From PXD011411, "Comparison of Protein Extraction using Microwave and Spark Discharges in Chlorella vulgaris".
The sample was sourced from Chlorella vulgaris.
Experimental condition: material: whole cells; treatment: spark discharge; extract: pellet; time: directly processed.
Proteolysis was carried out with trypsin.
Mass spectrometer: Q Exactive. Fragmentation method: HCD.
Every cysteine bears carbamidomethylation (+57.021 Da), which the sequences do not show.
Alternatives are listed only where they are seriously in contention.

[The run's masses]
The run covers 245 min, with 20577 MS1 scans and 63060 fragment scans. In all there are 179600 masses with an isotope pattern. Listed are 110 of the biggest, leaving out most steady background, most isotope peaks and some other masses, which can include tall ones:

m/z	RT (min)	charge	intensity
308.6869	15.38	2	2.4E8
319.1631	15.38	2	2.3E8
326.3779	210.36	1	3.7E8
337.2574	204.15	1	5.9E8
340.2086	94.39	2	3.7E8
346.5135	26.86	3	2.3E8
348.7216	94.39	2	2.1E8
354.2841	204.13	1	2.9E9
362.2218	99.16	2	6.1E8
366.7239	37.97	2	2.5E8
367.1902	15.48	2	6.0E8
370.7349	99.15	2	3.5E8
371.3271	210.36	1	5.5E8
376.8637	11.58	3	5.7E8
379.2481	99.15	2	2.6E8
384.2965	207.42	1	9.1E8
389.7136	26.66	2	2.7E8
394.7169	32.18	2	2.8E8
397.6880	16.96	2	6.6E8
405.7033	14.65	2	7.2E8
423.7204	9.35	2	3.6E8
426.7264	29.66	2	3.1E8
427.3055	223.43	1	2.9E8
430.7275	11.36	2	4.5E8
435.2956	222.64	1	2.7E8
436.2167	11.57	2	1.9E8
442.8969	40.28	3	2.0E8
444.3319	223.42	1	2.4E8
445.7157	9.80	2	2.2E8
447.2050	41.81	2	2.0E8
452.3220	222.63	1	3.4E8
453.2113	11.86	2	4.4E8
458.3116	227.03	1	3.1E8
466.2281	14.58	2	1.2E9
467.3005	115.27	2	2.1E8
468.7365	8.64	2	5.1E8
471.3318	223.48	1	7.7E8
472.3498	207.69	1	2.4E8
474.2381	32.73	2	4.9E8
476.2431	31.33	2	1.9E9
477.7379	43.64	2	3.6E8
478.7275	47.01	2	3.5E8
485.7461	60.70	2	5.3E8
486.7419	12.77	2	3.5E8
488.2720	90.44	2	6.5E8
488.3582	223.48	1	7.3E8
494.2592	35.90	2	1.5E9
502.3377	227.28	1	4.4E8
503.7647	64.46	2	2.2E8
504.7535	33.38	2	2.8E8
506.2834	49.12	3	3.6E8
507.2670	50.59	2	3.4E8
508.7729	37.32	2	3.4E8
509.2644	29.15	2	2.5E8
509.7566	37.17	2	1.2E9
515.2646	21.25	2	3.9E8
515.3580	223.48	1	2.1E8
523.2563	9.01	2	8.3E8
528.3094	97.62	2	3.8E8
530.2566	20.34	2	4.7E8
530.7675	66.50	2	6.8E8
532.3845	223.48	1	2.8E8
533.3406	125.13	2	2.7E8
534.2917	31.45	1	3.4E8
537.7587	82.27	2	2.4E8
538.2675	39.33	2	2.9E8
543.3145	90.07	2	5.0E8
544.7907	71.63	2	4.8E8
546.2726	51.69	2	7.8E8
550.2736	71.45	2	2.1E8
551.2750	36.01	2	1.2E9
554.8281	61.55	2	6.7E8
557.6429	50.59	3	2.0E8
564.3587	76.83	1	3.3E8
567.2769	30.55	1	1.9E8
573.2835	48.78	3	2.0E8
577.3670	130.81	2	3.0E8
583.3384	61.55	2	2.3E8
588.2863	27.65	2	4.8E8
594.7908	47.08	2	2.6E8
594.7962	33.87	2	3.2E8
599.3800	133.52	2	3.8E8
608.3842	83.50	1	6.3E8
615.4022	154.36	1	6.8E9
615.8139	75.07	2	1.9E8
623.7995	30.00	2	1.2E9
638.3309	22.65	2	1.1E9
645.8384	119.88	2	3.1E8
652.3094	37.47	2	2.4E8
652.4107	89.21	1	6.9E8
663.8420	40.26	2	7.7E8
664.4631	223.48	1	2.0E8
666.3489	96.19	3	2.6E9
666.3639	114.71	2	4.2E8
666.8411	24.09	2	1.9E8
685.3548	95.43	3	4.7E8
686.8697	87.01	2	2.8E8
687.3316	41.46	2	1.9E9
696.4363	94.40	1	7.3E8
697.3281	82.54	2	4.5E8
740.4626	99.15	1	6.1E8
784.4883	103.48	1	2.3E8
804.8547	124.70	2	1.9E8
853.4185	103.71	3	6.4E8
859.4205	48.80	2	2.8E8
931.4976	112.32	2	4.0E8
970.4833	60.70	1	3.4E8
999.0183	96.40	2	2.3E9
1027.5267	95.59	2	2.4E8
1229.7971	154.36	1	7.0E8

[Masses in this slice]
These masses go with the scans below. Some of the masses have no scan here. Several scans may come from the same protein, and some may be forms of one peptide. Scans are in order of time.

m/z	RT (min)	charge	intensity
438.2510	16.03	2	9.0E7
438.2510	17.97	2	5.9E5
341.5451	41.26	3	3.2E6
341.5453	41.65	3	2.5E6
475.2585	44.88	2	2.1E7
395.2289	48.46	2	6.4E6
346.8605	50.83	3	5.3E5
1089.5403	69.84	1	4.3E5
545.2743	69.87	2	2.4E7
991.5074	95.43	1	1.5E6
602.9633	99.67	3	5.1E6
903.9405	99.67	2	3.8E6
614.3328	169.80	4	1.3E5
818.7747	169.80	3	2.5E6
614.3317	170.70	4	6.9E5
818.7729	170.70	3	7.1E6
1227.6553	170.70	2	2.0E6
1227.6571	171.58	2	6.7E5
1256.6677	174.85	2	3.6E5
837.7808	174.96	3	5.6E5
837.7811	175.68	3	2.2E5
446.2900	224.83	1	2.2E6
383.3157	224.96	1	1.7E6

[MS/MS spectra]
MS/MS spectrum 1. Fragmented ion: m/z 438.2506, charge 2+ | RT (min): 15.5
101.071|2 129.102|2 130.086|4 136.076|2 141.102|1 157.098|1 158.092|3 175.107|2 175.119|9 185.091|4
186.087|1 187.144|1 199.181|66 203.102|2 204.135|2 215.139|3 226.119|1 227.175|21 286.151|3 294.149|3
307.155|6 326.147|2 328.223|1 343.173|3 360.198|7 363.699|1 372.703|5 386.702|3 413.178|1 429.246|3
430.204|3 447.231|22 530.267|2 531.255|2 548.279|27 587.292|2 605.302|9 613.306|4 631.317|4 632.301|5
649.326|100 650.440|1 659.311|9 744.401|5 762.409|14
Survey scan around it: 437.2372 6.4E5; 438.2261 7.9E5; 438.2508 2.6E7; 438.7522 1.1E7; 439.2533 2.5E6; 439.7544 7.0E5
Leading candidate: LLTTSGQR [strong, 95%]
From: FAS1 domain-containing protein (D9Q98_008149, A0A9D4TG59)
Peak labels: [(101.071, "immonium Q"), (158.092, "y1-17"), (175.107, "internal TT-28"), (175.119, "y1"), (185.091, "internal TT-18"), (186.087, "internal GQ"), (187.144, "internal LT-28"), (199.181, "a2"), (203.102, "internal TT"), (215.139, "internal LT"), (227.175, "b2"), (286.151, "y2-17"), (328.223, "b3"), (343.173, "y3-17"), (360.198, "y3"), (372.703, "y7-18^2"), (429.246, "precursor-18^2"), (430.204, "y4-17"), (447.231, "y4"), (530.267, "y5-18"), (531.255, "y5-17"), (548.279, "y5"), (631.317, "y6-18"), (632.301, "y6-17"), (649.326, "y6"), (744.401, "y7-18"), (762.409, "y7")]

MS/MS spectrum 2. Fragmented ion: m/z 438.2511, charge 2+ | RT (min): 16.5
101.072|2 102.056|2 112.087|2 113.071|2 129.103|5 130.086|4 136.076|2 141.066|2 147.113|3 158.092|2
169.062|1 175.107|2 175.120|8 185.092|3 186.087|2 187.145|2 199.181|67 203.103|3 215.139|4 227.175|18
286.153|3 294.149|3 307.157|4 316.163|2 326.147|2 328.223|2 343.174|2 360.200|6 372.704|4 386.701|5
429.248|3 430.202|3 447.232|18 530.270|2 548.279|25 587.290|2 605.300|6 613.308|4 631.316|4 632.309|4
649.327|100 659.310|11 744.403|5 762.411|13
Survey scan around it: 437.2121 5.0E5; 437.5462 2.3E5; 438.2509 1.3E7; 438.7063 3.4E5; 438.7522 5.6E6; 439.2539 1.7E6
Same precursor as scan 1. Shared peaks include that scan's b2, b3, y1, y3, y4, y5, y6 and y7.
Leading candidate: LLTTSGQR [very strong, 98%]
From: FAS1 domain-containing protein (D9Q98_008149, A0A9D4TG59)
Peak labels: [(101.072, "immonium Q"), (112.087, "immonium R-17"), (158.092, "y1-17"), (175.107, "internal TT-28"), (175.120, "y1"), (185.092, "internal TT-18"), (186.087, "internal GQ"), (187.145, "internal LT-28"), (199.181, "a2"), (203.103, "internal TT"), (215.139, "internal LT"), (227.175, "b2"), (286.153, "y2-17"), (316.163, "y6-18^2"), (328.223, "b3"), (343.174, "y3-17"), (360.200, "y3"), (372.704, "y7-18^2"), (429.248, "precursor-18^2"), (430.202, "y4-17"), (447.232, "y4"), (530.270, "y5-18"), (548.279, "y5"), (631.316, "y6-18"), (649.327, "y6"), (744.403, "y7-18"), (762.411, "y7")]

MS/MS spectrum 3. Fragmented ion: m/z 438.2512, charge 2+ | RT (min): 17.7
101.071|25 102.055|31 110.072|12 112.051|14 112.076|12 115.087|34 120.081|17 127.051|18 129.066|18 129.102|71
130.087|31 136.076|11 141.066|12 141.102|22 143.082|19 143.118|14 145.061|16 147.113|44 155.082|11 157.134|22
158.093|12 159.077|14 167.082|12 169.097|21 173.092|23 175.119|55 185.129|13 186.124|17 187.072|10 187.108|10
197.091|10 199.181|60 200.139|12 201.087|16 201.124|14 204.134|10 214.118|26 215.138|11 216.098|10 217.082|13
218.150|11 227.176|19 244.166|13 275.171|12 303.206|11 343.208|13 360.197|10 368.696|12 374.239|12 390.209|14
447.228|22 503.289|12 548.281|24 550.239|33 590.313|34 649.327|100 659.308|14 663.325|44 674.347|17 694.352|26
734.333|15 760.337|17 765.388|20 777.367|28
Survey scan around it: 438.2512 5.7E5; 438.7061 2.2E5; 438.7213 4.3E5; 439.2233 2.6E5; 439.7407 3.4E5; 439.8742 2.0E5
The same precursor as scan 2. The peaks in common include that scan's b2, y1, y3, y4, y5 and y6.
Leading candidate: LLTTSGQR [strong, 85%] / another sequence or form [very weak, 15%]
From: FAS1 domain-containing protein (D9Q98_008149, A0A9D4TG59)
Peak labels: [(101.071, "immonium Q"), (158.093, "y1-17"), (175.119, "y1"), (199.181, "a2"), (227.176, "b2"), (360.197, "y3"), (447.228, "y4"), (548.281, "y5"), (649.327, "y6")]

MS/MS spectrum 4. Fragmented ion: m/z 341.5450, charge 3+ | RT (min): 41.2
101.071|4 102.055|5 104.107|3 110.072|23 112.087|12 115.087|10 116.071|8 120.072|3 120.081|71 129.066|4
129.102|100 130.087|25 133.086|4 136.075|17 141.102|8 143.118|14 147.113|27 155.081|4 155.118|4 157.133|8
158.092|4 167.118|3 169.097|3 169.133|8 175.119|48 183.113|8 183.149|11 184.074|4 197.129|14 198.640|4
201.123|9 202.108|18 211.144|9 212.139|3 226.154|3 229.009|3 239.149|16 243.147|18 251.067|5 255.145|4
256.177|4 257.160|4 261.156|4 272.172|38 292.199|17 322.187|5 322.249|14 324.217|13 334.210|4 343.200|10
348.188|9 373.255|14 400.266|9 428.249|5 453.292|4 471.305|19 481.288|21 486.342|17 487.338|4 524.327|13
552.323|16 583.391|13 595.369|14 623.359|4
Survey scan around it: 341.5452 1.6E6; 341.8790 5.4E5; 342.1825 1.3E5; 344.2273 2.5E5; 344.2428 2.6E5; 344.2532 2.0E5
Leading candidate: VRPAGAAKPR [very strong, 99%]
From: FAS1 domain-containing protein (D9Q98_008149, A0A9D4TG59)
Peak labels: [(112.087, "immonium R-17"), (120.081, "b2-17^2"), (158.092, "y1-17"), (175.119, "y1"), (239.149, "b2-17"), (255.145, "y2-17"), (256.177, "b2"), (272.172, "y2"), (400.266, "y3"), (453.292, "y4-18"), (471.305, "y4"), (481.288, "b5"), (524.327, "a6"), (552.323, "b6"), (595.369, "a7"), (623.359, "b7")]

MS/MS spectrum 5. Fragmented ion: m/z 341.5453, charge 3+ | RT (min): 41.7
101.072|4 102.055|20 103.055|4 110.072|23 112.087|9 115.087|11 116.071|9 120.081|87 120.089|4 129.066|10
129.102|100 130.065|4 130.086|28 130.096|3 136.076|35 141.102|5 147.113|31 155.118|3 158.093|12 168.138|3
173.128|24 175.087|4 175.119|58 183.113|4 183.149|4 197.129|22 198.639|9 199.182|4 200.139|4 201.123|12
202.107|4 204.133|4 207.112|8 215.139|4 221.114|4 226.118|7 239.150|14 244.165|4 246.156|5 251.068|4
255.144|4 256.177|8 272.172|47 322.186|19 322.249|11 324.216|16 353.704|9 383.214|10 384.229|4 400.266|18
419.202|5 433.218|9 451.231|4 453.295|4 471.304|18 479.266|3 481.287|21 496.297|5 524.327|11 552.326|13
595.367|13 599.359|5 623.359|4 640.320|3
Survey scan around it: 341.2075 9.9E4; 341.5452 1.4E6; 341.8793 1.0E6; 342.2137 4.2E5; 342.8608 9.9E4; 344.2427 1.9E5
The same precursor as scan 4. Shared peaks include scan 4's b2, b5, b6, b7, y1, y2, y3 and y4.
Leading candidate: VRPAGAAKPR [very strong, 99%]
From: FAS1 domain-containing protein (D9Q98_008149, A0A9D4TG59)
Peak labels: [(112.087, "immonium R-17"), (120.081, "b2-17^2"), (158.093, "y1-17"), (175.119, "y1"), (226.118, "internal PAG"), (239.150, "b2-17"), (255.144, "y2-17"), (256.177, "b2"), (272.172, "y2"), (384.229, "y8^2"), (400.266, "y3"), (453.295, "y4-18"), (471.304, "y4"), (481.287, "b5"), (524.327, "a6"), (552.326, "b6"), (595.367, "a7"), (599.359, "y6"), (623.359, "b7")]

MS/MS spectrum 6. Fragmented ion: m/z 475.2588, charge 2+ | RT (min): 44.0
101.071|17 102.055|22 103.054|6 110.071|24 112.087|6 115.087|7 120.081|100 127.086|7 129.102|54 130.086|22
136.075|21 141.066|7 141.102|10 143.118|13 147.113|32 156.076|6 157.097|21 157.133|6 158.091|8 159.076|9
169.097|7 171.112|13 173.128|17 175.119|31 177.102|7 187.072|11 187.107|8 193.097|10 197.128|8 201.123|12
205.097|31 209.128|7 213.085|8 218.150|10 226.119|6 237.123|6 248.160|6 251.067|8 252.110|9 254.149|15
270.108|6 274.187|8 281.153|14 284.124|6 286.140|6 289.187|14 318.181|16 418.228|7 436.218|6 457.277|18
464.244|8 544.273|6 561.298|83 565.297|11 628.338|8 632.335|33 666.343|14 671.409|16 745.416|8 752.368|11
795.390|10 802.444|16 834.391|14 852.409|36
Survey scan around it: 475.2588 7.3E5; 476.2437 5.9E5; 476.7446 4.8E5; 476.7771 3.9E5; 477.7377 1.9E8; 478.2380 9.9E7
Leading candidate: FGLAPTSTR [very strong, 99%]
From: PSI-K (D9Q98_002296, A0A9D4TW94)
Peak labels: [(112.087, "immonium R-17"), (120.081, "immonium F"), (158.091, "y1-17"), (175.119, "y1"), (177.102, "a2"), (205.097, "b2"), (281.153, "y5^2"), (286.140, "internal PTS"), (318.181, "b3"), (464.244, "y4"), (544.273, "y5-17"), (561.298, "y5"), (632.335, "y6"), (745.416, "y7"), (802.444, "y8")]

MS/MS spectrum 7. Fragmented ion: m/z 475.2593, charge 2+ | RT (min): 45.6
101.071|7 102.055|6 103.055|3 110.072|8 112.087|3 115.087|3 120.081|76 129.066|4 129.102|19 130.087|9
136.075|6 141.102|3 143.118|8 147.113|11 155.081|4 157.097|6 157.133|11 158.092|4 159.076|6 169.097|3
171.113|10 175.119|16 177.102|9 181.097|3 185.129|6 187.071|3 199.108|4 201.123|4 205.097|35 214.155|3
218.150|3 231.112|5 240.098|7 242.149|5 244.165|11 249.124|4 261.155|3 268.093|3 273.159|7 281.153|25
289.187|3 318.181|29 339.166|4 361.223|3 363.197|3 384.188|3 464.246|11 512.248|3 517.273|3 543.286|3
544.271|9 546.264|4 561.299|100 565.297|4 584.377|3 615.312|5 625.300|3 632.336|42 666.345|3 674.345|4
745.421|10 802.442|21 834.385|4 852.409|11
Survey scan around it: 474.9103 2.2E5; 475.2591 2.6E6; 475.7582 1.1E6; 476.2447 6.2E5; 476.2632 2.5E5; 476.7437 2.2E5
Same precursor as scan 6, but 2 min later. Shared peaks include that scan's b3, y1, y4, y5, y5^2, y6, y7 and y8.
Leading candidate: FGLAPTSTR [very strong, 99%]
From: PSI-K (D9Q98_002296, A0A9D4TW94)
Peak labels: [(112.087, "immonium R-17"), (120.081, "immonium F"), (141.102, "internal AP-28"), (143.118, "internal GL-28"), (157.133, "internal LA-28"), (158.092, "y1-17"), (169.097, "internal AP"), (171.113, "internal GL"), (175.119, "y1"), (177.102, "a2"), (181.097, "internal PT-18"), (185.129, "internal LA"), (199.108, "internal PT"), (205.097, "b2"), (242.149, "internal GLA"), (281.153, "y5^2"), (318.181, "b3"), (363.197, "y3"), (464.246, "y4"), (543.286, "y5-18"), (544.271, "y5-17"), (561.299, "y5"), (615.312, "y6-17"), (632.336, "y6"), (674.345, "b7"), (745.421, "y7"), (802.442, "y8")]

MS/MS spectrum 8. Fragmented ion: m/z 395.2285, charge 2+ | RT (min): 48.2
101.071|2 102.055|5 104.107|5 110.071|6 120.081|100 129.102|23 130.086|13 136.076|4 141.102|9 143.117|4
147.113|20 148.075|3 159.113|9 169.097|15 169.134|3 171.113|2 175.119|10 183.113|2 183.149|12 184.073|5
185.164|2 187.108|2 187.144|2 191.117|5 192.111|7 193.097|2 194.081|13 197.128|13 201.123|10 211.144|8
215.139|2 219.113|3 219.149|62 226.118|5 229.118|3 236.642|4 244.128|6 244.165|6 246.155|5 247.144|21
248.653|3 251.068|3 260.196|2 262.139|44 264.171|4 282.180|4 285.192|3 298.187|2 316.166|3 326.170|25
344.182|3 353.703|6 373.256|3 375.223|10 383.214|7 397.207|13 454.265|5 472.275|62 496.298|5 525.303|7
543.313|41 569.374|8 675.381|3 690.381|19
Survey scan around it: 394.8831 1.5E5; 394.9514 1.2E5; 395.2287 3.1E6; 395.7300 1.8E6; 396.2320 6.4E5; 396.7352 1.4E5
Leading candidate: VFAPLDK [very strong, 99%]
From: FAS1 domain-containing protein (D9Q98_008149, A0A9D4TG59)
Peak labels: [(120.081, "immonium F"), (129.102, "y1-18"), (130.086, "y1-17"), (141.102, "internal AP-28"), (147.113, "y1"), (169.097, "internal AP"), (183.149, "internal PL-28"), (191.117, "internal FA-28"), (201.123, "internal LD-28"), (211.144, "internal PL"), (219.113, "internal FA"), (219.149, "a2"), (229.118, "internal LD"), (236.642, "y4^2"), (244.128, "y2-18"), (247.144, "b2"), (262.139, "y2"), (282.180, "internal APL"), (316.166, "internal FAP"), (326.170, "internal PLD"), (375.223, "y3"), (397.207, "internal APLD"), (454.265, "y4-18"), (472.275, "y4"), (525.303, "y5-18"), (543.313, "y5"), (690.381, "y6")]

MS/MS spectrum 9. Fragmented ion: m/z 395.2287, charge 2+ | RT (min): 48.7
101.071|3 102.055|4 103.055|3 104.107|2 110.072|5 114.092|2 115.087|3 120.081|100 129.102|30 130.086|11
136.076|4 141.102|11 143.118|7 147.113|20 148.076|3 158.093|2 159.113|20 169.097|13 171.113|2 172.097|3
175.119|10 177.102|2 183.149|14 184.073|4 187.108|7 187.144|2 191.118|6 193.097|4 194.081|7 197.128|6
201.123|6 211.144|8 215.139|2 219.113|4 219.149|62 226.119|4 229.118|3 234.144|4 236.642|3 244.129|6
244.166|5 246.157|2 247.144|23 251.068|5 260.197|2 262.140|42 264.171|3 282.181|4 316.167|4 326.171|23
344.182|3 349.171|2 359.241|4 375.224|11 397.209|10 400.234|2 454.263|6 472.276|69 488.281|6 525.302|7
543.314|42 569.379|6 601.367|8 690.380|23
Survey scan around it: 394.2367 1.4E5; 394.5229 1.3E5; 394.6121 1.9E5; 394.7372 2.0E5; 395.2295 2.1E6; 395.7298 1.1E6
The same precursor as scan 8. Shared peaks include that scan's b2, y1, y2, y3, y4, y4^2, y5 and y6.
Leading candidate: VFAPLDK [very strong, 99%]
From: FAS1 domain-containing protein (D9Q98_008149, A0A9D4TG59)
Peak labels: [(120.081, "immonium F"), (129.102, "y1-18"), (130.086, "y1-17"), (141.102, "internal AP-28"), (147.113, "y1"), (169.097, "internal AP"), (183.149, "internal PL-28"), (191.118, "internal FA-28"), (201.123, "internal LD-28"), (211.144, "internal PL"), (219.113, "internal FA"), (219.149, "a2"), (229.118, "internal LD"), (236.642, "y4^2"), (244.129, "y2-18"), (247.144, "b2"), (262.140, "y2"), (282.181, "internal APL"), (316.167, "internal FAP"), (326.171, "internal PLD"), (375.224, "y3"), (397.209, "internal APLD"), (454.263, "y4-18"), (472.276, "y4"), (525.302, "y5-18"), (543.314, "y5"), (690.380, "y6")]

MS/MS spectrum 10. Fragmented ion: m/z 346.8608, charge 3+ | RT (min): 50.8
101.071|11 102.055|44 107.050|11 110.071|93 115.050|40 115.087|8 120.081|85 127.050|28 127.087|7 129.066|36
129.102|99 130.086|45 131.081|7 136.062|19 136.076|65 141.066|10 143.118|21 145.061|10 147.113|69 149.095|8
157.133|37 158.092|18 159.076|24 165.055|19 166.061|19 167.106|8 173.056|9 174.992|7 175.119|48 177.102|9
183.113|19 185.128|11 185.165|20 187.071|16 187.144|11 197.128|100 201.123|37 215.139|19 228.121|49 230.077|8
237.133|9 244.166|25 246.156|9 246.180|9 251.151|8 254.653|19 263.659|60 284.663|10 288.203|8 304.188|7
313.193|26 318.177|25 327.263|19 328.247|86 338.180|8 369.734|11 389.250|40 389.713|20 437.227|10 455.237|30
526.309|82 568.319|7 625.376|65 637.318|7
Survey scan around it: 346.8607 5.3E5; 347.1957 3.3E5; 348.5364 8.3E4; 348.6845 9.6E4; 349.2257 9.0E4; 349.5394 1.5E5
Leading candidate: GGDAIVHTIR [very strong, 99%]
From: FAS1 domain-containing protein (D9Q98_008149, A0A9D4TG59)
Peak labels: [(110.071, "immonium H"), (115.050, "b2"), (158.092, "y1-17"), (175.119, "y1"), (230.077, "b3"), (254.653, "y4-18^2"), (263.659, "y4^2"), (288.203, "y2"), (304.188, "y5-18^2"), (313.193, "y5^2"), (338.180, "internal VHT"), (369.734, "y6^2"), (389.250, "y3"), (526.309, "y4"), (625.376, "y5")]

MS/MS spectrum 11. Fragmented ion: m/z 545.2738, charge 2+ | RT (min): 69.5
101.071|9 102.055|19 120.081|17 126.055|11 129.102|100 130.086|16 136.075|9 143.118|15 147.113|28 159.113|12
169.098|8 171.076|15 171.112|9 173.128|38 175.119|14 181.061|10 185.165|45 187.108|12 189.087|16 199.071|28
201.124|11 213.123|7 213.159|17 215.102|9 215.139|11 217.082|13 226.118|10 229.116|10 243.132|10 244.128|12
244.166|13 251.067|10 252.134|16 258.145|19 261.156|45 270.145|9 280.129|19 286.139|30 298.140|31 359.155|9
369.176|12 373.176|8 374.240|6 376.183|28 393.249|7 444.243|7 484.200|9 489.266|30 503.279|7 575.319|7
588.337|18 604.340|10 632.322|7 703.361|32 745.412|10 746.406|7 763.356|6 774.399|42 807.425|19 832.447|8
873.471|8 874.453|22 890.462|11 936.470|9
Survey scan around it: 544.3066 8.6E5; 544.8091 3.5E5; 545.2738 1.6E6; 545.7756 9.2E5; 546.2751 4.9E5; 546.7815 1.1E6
Leading candidate: ESVADVLDNK [very strong, 99%]
From: FAS1 domain-containing protein (D9Q98_008149, A0A9D4TG59)
Peak labels: [(102.055, "a1"), (129.102, "y1-18"), (130.086, "y1-17"), (147.113, "y1"), (189.087, "a2"), (199.071, "b2-18"), (217.082, "b2"), (244.128, "y2-17"), (258.145, "internal SVA"), (261.156, "y2"), (286.139, "internal VAD"), (298.140, "b3-18"), (359.155, "y3-17"), (369.176, "b4-18"), (376.183, "y3"), (484.200, "b5-18"), (489.266, "y4"), (588.337, "y5"), (703.361, "y6"), (774.399, "y7"), (873.471, "y8")]
Likely also present: VLELEENLK, 2+, precursor 543.80. Ions: b2 213.159, y3 374.240, y4 503.279, y5 632.322, y6 745.412, y7 874.453

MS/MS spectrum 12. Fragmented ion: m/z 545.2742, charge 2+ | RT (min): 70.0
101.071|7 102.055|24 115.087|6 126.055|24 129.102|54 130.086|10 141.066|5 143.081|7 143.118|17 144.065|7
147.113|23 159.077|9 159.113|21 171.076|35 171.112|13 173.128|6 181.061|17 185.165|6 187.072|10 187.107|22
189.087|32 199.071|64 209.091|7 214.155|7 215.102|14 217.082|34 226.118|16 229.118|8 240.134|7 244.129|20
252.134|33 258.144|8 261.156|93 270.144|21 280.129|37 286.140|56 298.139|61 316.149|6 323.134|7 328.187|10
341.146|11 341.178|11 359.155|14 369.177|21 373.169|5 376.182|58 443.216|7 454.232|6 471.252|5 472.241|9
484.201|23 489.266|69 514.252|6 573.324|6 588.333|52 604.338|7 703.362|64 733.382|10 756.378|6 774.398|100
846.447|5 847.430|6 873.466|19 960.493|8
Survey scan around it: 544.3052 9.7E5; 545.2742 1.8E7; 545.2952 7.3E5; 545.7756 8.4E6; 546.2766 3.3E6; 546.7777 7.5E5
The same precursor as scan 11. Recurring here: that scan's y1, y2, y3, y4, y5, y6, y7 and y8.
Leading candidate: ESVADVLDNK [very strong, 99%]
From: FAS1 domain-containing protein (D9Q98_008149, A0A9D4TG59)
Peak labels: [(102.055, "a1"), (129.102, "y1-18"), (130.086, "y1-17"), (143.118, "internal VA-28"), (147.113, "y1"), (159.077, "internal AD-28"), (159.113, "internal SV-28"), (171.112, "internal VA"), (187.072, "internal AD"), (187.107, "internal SV"), (189.087, "a2"), (199.071, "b2-18"), (215.102, "internal DV"), (217.082, "b2"), (229.118, "internal LD"), (240.134, "internal SVA-18"), (244.129, "y2-17"), (258.144, "internal SVA"), (261.156, "y2"), (286.140, "internal VAD"), (298.139, "b3-18"), (316.149, "b3"), (328.187, "internal DVL"), (359.155, "y3-17"), (369.177, "b4-18"), (373.169, "internal SVAD"), (376.182, "y3"), (443.216, "internal DVLD"), (471.252, "y4-18"), (472.241, "y4-17"), (484.201, "b5-18"), (489.266, "y4"), (588.333, "y5"), (703.362, "y6"), (774.398, "y7"), (873.466, "y8"), (960.493, "y9")]

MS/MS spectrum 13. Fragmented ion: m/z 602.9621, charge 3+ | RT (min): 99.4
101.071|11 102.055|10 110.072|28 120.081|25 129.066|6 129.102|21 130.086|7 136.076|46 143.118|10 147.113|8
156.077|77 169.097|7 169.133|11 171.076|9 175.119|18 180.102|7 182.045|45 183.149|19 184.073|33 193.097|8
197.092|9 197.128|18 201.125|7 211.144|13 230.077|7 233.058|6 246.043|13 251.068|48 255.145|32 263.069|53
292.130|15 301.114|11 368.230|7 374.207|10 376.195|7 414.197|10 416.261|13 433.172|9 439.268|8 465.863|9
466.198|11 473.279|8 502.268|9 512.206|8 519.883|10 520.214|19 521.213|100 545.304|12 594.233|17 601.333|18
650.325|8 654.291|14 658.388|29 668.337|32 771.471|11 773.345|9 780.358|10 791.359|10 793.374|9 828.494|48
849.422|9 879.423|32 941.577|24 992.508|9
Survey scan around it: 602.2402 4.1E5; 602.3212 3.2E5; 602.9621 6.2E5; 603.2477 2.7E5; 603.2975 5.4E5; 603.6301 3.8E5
Leading candidate: VPIYQYDLM(+15.99)GGDAIVH [very strong, 99%]
From: FAS1 domain-containing protein (D9Q98_008149, A0A9D4TG59)
Peak labels: [(101.071, "immonium Q"), (110.072, "immonium H"), (136.076, "immonium Y"), (156.077, "y1"), (169.133, "a2"), (197.128, "b2"), (230.077, "internal GGD"), (255.145, "y2"), (301.114, "internal GGDA"), (368.230, "y3"), (374.207, "internal PIY"), (433.172, "internal DLM(+15.99)G"), (439.268, "y4"), (473.279, "b4"), (502.268, "internal PIYQ"), (601.333, "b5"), (650.325, "y7-18"), (668.337, "y7"), (780.358, "internal PIYQYD"), (879.423, "b7"), (992.508, "b8")]

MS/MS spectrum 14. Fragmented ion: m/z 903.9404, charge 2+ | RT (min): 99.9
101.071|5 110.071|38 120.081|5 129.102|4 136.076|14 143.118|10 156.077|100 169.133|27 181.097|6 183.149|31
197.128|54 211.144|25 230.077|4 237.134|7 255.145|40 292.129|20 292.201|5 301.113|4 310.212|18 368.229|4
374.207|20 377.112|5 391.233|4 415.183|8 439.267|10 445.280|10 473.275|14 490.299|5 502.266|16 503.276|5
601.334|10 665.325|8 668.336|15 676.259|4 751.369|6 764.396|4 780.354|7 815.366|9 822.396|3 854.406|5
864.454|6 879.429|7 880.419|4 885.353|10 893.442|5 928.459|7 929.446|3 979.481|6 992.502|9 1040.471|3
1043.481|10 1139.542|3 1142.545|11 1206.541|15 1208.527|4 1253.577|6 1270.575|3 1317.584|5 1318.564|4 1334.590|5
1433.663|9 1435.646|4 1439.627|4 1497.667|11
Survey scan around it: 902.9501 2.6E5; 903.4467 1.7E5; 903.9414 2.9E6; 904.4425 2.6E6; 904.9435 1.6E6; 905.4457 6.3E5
Same neutral mass as scan 13, in a different charge state and at about the same time. The peaks in common include scan 13's b5, b7, b8, y1, y2, y3, y4 and y7.
Leading candidate: VPIYQYDLM(+15.99)GGDAIVH [very strong, 99%]
From: FAS1 domain-containing protein (D9Q98_008149, A0A9D4TG59)
Peak labels: [(101.071, "immonium Q"), (110.071, "immonium H"), (136.076, "immonium Y"), (156.077, "y1"), (169.133, "a2"), (183.149, "internal PI-28"), (197.128, "b2"), (211.144, "internal PI"), (230.077, "internal GGD"), (237.134, "y2-18"), (255.145, "y2"), (292.129, "internal YQ"), (292.201, "b3-18"), (301.113, "internal GGDA"), (310.212, "b3"), (368.229, "y3"), (374.207, "internal PIY"), (377.112, "internal M(+15.99)GGD"), (439.267, "y4"), (445.280, "a4"), (473.275, "b4"), (502.266, "internal PIYQ"), (601.334, "b5"), (665.325, "internal PIYQY"), (668.336, "y7"), (751.369, "y8-64"), (764.396, "b6"), (780.354, "internal PIYQYD"), (815.366, "y8"), (854.406, "y15^2"), (864.454, "y9-64"), (879.429, "b7"), (928.459, "y9"), (979.481, "y10-64"), (992.502, "b8"), (1043.481, "y10"), (1139.542, "b9"), (1142.545, "y11-64"), (1206.541, "y11"), (1253.577, "b11"), (1317.584, "y12-17"), (1334.590, "y12"), (1433.663, "y13-64"), (1497.667, "y13")]

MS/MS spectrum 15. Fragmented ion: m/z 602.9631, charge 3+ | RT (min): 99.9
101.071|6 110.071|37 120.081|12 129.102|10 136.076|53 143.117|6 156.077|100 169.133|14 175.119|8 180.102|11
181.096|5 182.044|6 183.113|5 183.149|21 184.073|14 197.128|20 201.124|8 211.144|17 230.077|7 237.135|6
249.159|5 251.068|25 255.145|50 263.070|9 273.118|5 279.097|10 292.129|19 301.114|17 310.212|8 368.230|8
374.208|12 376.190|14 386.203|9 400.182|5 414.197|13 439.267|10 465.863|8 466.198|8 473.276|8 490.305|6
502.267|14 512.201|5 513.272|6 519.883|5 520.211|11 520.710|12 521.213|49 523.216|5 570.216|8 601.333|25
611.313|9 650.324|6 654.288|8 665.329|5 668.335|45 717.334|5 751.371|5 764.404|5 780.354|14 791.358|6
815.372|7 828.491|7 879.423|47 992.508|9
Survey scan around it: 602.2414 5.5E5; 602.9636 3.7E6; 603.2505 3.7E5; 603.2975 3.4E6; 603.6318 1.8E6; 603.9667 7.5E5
Same neutral mass as scan 14, in a different charge state and at about the same time. Shared peaks include scan 14's b7, b8, y1, y2, y3, y4, y7 and y8.
Leading candidate: VPIYQYDLM(+15.99)GGDAIVH [very strong, 99%]
From: FAS1 domain-containing protein (D9Q98_008149, A0A9D4TG59)
Peak labels: [(101.071, "immonium Q"), (110.071, "immonium H"), (136.076, "immonium Y"), (156.077, "y1"), (169.133, "a2"), (183.149, "internal PI-28"), (197.128, "b2"), (211.144, "internal PI"), (230.077, "internal GGD"), (237.135, "y2-18"), (255.145, "y2"), (279.097, "internal YD"), (292.129, "internal YQ"), (301.114, "internal GGDA"), (310.212, "b3"), (368.230, "y3"), (374.208, "internal PIY"), (439.267, "y4"), (473.276, "b4"), (502.267, "internal PIYQ"), (570.216, "internal YQYD"), (601.333, "b5"), (611.313, "y6"), (650.324, "y7-18"), (665.329, "internal PIYQY"), (668.335, "y7"), (751.371, "y8-64"), (764.404, "b6"), (780.354, "internal PIYQYD"), (815.372, "y8"), (879.423, "b7"), (992.508, "b8")]

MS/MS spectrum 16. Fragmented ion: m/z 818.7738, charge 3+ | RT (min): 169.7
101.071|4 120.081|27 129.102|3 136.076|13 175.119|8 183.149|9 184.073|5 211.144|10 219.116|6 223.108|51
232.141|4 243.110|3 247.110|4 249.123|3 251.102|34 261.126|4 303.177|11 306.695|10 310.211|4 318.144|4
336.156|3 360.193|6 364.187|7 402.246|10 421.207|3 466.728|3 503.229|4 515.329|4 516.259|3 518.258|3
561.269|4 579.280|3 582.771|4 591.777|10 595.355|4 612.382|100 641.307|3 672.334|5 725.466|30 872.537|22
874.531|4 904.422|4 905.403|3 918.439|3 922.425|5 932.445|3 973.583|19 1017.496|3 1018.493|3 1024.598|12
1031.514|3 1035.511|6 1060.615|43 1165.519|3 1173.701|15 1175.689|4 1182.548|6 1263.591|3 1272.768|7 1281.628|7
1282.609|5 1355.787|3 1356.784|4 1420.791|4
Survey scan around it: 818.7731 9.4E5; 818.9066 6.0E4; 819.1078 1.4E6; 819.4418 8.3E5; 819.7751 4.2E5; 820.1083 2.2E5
Leading candidate: SYLGSATNQIM(+15.99)VLSTFLPLVAGR [very strong, 99%]
From: PSI-K (D9Q98_002296, A0A9D4TW94)
Peak labels: [(101.071, "immonium Q"), (120.081, "immonium F"), (136.076, "immonium Y"), (175.119, "y1"), (183.149, "internal LP-28"), (211.144, "internal LP"), (219.116, "internal M(+15.99)V-28"), (223.108, "a2"), (232.141, "y2"), (243.110, "internal NQ"), (247.110, "internal M(+15.99)V"), (249.123, "internal TF"), (251.102, "b2"), (261.126, "internal IM(+15.99)"), (303.177, "y3"), (306.695, "y6^2"), (310.211, "internal PLV"), (318.144, "internal STF-18"), (336.156, "internal STF"), (360.193, "internal IM(+15.99)V"), (364.187, "b3"), (402.246, "y4"), (421.207, "b4"), (503.229, "internal NQIM(+15.99)"), (515.329, "y5"), (561.269, "b6-18"), (579.280, "b6"), (595.355, "y6-17"), (612.382, "y6"), (725.466, "y7"), (872.537, "y8"), (904.422, "b9-18"), (905.403, "b9-17"), (922.425, "b9"), (973.583, "y9"), (1017.496, "b10-18"), (1018.493, "b10-17"), (1035.511, "b10"), (1060.615, "y10"), (1165.519, "b11-17"), (1173.701, "y11"), (1182.548, "b11"), (1272.768, "y12")]

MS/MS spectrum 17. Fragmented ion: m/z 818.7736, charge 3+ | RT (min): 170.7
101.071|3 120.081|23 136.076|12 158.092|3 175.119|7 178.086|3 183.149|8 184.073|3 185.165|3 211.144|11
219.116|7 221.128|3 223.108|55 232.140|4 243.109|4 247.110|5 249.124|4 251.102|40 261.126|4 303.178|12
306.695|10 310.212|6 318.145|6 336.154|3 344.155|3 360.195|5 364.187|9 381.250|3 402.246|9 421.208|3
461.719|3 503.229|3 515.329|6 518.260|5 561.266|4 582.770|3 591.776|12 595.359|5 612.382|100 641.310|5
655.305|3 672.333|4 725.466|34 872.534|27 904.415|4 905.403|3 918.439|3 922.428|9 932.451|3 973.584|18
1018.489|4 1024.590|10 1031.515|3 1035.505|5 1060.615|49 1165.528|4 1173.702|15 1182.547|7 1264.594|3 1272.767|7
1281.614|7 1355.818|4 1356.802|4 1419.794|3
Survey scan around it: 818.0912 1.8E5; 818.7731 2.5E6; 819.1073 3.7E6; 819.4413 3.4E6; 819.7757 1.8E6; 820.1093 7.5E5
Same precursor as scan 16. Recurring here: scan 16's y6, y6^2, y7, y8, y9, y10, y11 and y12.
Leading candidate: SYLGSATNQIM(+15.99)VLSTFLPLVAGR [very strong, 99%]
From: PSI-K (D9Q98_002296, A0A9D4TW94)
Peak labels: [(101.071, "immonium Q"), (120.081, "immonium F"), (136.076, "immonium Y"), (158.092, "y1-17"), (175.119, "y1"), (183.149, "internal LP-28"), (211.144, "internal LP"), (219.116, "internal M(+15.99)V-28"), (221.128, "internal TF-28"), (223.108, "a2"), (232.140, "y2"), (243.109, "internal NQ"), (247.110, "internal M(+15.99)V"), (249.124, "internal TF"), (251.102, "b2"), (261.126, "internal IM(+15.99)"), (303.178, "y3"), (306.695, "y6^2"), (310.212, "internal PLV"), (318.145, "internal STF-18"), (336.154, "internal STF"), (344.155, "internal TNQ"), (360.195, "internal IM(+15.99)V"), (364.187, "b3"), (381.250, "internal PLVA"), (402.246, "y4"), (421.208, "b4"), (503.229, "internal NQIM(+15.99)"), (515.329, "y5"), (561.266, "b6-18"), (595.359, "y6-17"), (612.382, "y6"), (725.466, "y7"), (872.534, "y8"), (904.415, "b9-18"), (905.403, "b9-17"), (922.428, "b9"), (973.584, "y9"), (1018.489, "b10-17"), (1035.505, "b10"), (1060.615, "y10"), (1165.528, "b11-17"), (1173.702, "y11"), (1182.547, "b11"), (1264.594, "b12-17"), (1272.767, "y12"), (1281.614, "b12"), (1419.794, "y13")]

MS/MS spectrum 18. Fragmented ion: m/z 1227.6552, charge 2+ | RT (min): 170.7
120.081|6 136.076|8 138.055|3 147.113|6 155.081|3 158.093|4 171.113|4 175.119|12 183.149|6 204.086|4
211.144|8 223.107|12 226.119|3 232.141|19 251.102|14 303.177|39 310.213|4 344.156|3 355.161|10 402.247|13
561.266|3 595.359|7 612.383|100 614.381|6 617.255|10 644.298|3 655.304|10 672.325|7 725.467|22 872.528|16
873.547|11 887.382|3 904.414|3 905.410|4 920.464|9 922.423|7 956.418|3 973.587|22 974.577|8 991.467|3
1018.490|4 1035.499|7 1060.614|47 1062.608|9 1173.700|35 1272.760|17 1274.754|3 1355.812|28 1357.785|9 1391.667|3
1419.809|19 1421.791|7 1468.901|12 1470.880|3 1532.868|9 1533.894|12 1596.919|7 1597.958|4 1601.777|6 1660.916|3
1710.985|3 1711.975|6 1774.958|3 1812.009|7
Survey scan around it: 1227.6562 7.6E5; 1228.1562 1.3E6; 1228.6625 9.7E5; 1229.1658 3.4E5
The same neutral mass as scan 17, at another charge and at about the same time. The peaks in common include that scan's y6, y7, y8, y9, y10, y11, y12 and y13.
Leading candidate: SYLGSATNQIM(+15.99)VLSTFLPLVAGR [very strong, 99%]
From: PSI-K (D9Q98_002296, A0A9D4TW94)
Peak labels: [(120.081, "immonium F"), (136.076, "immonium Y"), (158.093, "y1-17"), (171.113, "internal LG"), (175.119, "y1"), (183.149, "internal LP-28"), (211.144, "internal LP"), (223.107, "a2"), (232.141, "y2"), (251.102, "b2"), (303.177, "y3"), (310.213, "internal PLV"), (344.156, "internal TNQ"), (402.247, "y4"), (561.266, "b6-18"), (595.359, "y6-17"), (612.383, "y6"), (725.467, "y7"), (872.528, "y8"), (904.414, "b9-18"), (905.410, "b9-17"), (922.423, "b9"), (973.587, "y9"), (1018.490, "b10-17"), (1035.499, "b10"), (1060.614, "y10"), (1173.700, "y11"), (1272.760, "y12"), (1355.812, "y13-64"), (1419.809, "y13"), (1532.868, "y14"), (1660.916, "y15"), (1710.985, "y16-64"), (1711.975, "y16-64+i"), (1774.958, "y16")]

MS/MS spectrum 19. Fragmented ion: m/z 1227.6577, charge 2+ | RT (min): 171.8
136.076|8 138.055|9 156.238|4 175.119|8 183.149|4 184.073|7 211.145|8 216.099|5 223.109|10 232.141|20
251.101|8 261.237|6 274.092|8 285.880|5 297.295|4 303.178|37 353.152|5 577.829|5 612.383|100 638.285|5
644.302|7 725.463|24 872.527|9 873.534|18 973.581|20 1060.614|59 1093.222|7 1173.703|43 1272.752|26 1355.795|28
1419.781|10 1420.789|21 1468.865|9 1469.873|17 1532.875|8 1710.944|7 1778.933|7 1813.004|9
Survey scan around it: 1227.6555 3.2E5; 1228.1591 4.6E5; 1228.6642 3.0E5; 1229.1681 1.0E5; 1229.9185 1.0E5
Same neutral mass as scan 16, at another charge, but 2 min later. Shared peaks include scan 16's y3, y6, y7, y8, y9, y10, y11 and y12.
Leading candidate: SYLGSATNQIM(+15.99)VLSTFLPLVAGR [very strong, 99%]
From: PSI-K (D9Q98_002296, A0A9D4TW94)
Peak labels: [(136.076, "immonium Y"), (175.119, "y1"), (183.149, "internal LP-28"), (211.145, "internal LP"), (216.099, "internal TN"), (223.109, "a2"), (232.141, "y2"), (251.101, "b2"), (303.178, "y3"), (612.383, "y6"), (725.463, "y7"), (872.527, "y8"), (973.581, "y9"), (1060.614, "y10"), (1173.703, "y11"), (1272.752, "y12"), (1355.795, "y13-64"), (1419.781, "y13"), (1532.875, "y14"), (1778.933, "b17-64")]

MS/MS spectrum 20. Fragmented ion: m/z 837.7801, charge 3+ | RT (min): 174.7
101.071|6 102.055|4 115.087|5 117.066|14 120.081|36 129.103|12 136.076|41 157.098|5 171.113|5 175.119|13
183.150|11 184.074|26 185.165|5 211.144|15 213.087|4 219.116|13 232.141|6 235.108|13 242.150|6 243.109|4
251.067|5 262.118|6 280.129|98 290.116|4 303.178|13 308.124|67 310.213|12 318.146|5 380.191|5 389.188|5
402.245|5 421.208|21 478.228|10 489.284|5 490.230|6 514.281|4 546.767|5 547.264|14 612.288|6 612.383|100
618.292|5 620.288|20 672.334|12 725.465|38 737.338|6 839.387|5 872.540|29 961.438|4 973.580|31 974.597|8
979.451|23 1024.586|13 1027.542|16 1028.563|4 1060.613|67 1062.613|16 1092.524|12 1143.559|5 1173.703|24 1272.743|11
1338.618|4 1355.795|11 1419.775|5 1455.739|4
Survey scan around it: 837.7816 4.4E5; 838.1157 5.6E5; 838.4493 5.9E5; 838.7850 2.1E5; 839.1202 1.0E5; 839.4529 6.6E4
Leading candidate: ASYLGSATN(+0.98)QIMVLSTFLPLVAGR with an M+1 precursor [moderate, 70%] / ASYLGSATNQ(+0.98)IMVLSTFLPLVAGR with an M+1 precursor [very weak, 15%] / another sequence or form [very weak, 15%]
From: PSI-K (D9Q98_002296, A0A9D4TW94)
Peak labels for the leading candidate: [(101.071, "immonium Q"), (120.081, "immonium F"), (136.076, "immonium Y"), (171.113, "internal LG"), (175.119, "y1"), (183.150, "internal LP-28"), (211.144, "internal LP"), (232.141, "y2"), (242.150, "internal QI"), (303.178, "y3"), (310.213, "internal PLV"), (402.245, "y4"), (421.208, "internal SYLG"), (612.383, "y6"), (725.465, "y7"), (872.540, "y8"), (973.580, "y9"), (1060.613, "y10"), (1173.703, "y11")]

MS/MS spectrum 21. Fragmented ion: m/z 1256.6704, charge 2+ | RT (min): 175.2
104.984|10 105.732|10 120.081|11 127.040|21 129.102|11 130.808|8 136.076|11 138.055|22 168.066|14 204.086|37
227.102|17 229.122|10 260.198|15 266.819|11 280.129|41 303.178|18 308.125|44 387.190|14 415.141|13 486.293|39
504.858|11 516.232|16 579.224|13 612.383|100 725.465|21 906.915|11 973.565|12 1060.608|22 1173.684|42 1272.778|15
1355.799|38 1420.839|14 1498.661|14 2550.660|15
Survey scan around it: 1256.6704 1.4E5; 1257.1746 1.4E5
Leading candidate: ASYLGSATN(+0.98)QIMVLSTFLPLVAGR with an M+2 precursor [moderate, 70%] / ASYLGSATNQ(+0.98)IMVLSTFLPLVAGR with an M+2 precursor [very weak, 15%] / another sequence or form [very weak, 15%]
From: PSI-K (D9Q98_002296, A0A9D4TW94)
Peak labels for the leading candidate: [(120.081, "immonium F"), (136.076, "immonium Y"), (303.178, "y3"), (612.383, "y6"), (725.465, "y7"), (973.565, "y9"), (1060.608, "y10"), (1173.684, "y11"), (1272.778, "y12")]

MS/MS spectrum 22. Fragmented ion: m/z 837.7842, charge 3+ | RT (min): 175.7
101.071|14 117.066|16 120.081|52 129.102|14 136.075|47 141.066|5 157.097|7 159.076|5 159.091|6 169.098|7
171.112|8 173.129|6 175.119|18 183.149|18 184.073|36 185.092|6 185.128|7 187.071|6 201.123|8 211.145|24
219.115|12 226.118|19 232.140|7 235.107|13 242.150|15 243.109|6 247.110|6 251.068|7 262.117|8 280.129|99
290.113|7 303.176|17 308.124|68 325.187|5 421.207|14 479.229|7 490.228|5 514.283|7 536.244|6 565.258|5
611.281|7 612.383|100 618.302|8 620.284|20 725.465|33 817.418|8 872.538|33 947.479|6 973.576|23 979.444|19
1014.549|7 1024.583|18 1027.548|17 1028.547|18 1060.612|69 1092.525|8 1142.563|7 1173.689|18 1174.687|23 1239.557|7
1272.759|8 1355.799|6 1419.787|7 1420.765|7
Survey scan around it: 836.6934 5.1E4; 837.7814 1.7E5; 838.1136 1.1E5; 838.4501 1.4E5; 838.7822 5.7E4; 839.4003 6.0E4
Leading candidate: ASYLGSATN(+0.98)QIMVLSTFLPLVAGR with an M+1 precursor [moderate, 70%] / ASYLGSATNQ(+0.98)IMVLSTFLPLVAGR with an M+1 precursor [very weak, 15%] / ASYLGSATNQIMVLSTFLPLVAGR with an M+2 precursor [very weak, 5%]
Either deamidation, or the instrument picked a heavier isotope.
From: PSI-K (D9Q98_002296, A0A9D4TW94)
Peak labels for the leading candidate: [(101.071, "immonium Q"), (120.081, "immonium F"), (136.075, "immonium Y"), (141.066, "b2-18"), (159.076, "b2"), (175.119, "y1"), (232.140, "y2"), (303.176, "y3"), (421.207, "internal SYLG"), (612.383, "y6"), (725.465, "y7"), (872.538, "y8"), (973.576, "y9"), (1060.612, "y10"), (1173.689, "y11"), (1174.687, "y11+i"), (1272.759, "y12")]

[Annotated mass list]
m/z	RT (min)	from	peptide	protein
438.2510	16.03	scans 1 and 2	LLTTSGQR	FAS1 domain-containing protein (A0A9D4TG59)
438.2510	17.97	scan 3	LLTTSGQR	FAS1 domain-containing protein (A0A9D4TG59)
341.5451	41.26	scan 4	VRPAGAAKPR	FAS1 domain-containing protein (A0A9D4TG59)
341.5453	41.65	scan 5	VRPAGAAKPR	FAS1 domain-containing protein (A0A9D4TG59)
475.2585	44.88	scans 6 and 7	FGLAPTSTR	PSI-K (A0A9D4TW94)
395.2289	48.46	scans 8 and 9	VFAPLDK	FAS1 domain-containing protein (A0A9D4TG59)
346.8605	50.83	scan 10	GGDAIVHTIR	FAS1 domain-containing protein (A0A9D4TG59)
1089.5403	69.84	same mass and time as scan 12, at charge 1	ESVADVLDNK	FAS1 domain-containing protein (A0A9D4TG59)
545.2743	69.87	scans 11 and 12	ESVADVLDNK	FAS1 domain-containing protein (A0A9D4TG59)
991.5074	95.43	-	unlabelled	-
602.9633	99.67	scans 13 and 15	VPIYQYDLM(+15.99)GGDAIVH	FAS1 domain-containing protein (A0A9D4TG59)
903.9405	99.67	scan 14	VPIYQYDLM(+15.99)GGDAIVH	FAS1 domain-containing protein (A0A9D4TG59)
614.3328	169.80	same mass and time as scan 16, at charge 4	SYLGSATNQIM(+15.99)VLSTFLPLVAGR	PSI-K (A0A9D4TW94)
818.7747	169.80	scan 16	SYLGSATNQIM(+15.99)VLSTFLPLVAGR	PSI-K (A0A9D4TW94)
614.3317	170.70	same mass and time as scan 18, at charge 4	SYLGSATNQIM(+15.99)VLSTFLPLVAGR	PSI-K (A0A9D4TW94)
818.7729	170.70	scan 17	SYLGSATNQIM(+15.99)VLSTFLPLVAGR	PSI-K (A0A9D4TW94)
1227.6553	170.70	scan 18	SYLGSATNQIM(+15.99)VLSTFLPLVAGR	PSI-K (A0A9D4TW94)
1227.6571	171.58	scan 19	SYLGSATNQIM(+15.99)VLSTFLPLVAGR	PSI-K (A0A9D4TW94)
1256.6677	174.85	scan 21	ASYLGSATN(+0.98)QIMVLSTFLPLVAGR with an M+2 precursor (uncertain)	PSI-K (A0A9D4TW94)
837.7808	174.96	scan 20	ASYLGSATN(+0.98)QIMVLSTFLPLVAGR with an M+1 precursor (uncertain)	PSI-K (A0A9D4TW94)
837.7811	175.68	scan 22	ASYLGSATN(+0.98)QIMVLSTFLPLVAGR with an M+1 precursor (uncertain)	PSI-K (A0A9D4TW94)
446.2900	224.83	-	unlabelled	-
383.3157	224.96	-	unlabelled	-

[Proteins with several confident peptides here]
- Scans 1, 2, 3, 4, 5, 8, 9, 10, 11, 12, 13, 14 and 15: 6 peptides of FAS1 domain-containing protein (D9Q98_008149, A0A9D4TG59). These scans cover residues 56-65, 93-99 and 160-196 of its 215 residues.
- Scans 6, 7, 16, 17, 18, 19, 20, 21 and 22: 3 peptides of PSI-K (D9Q98_002296, A0A9D4TW94). These scans cover residues 32-64 of its 119 residues.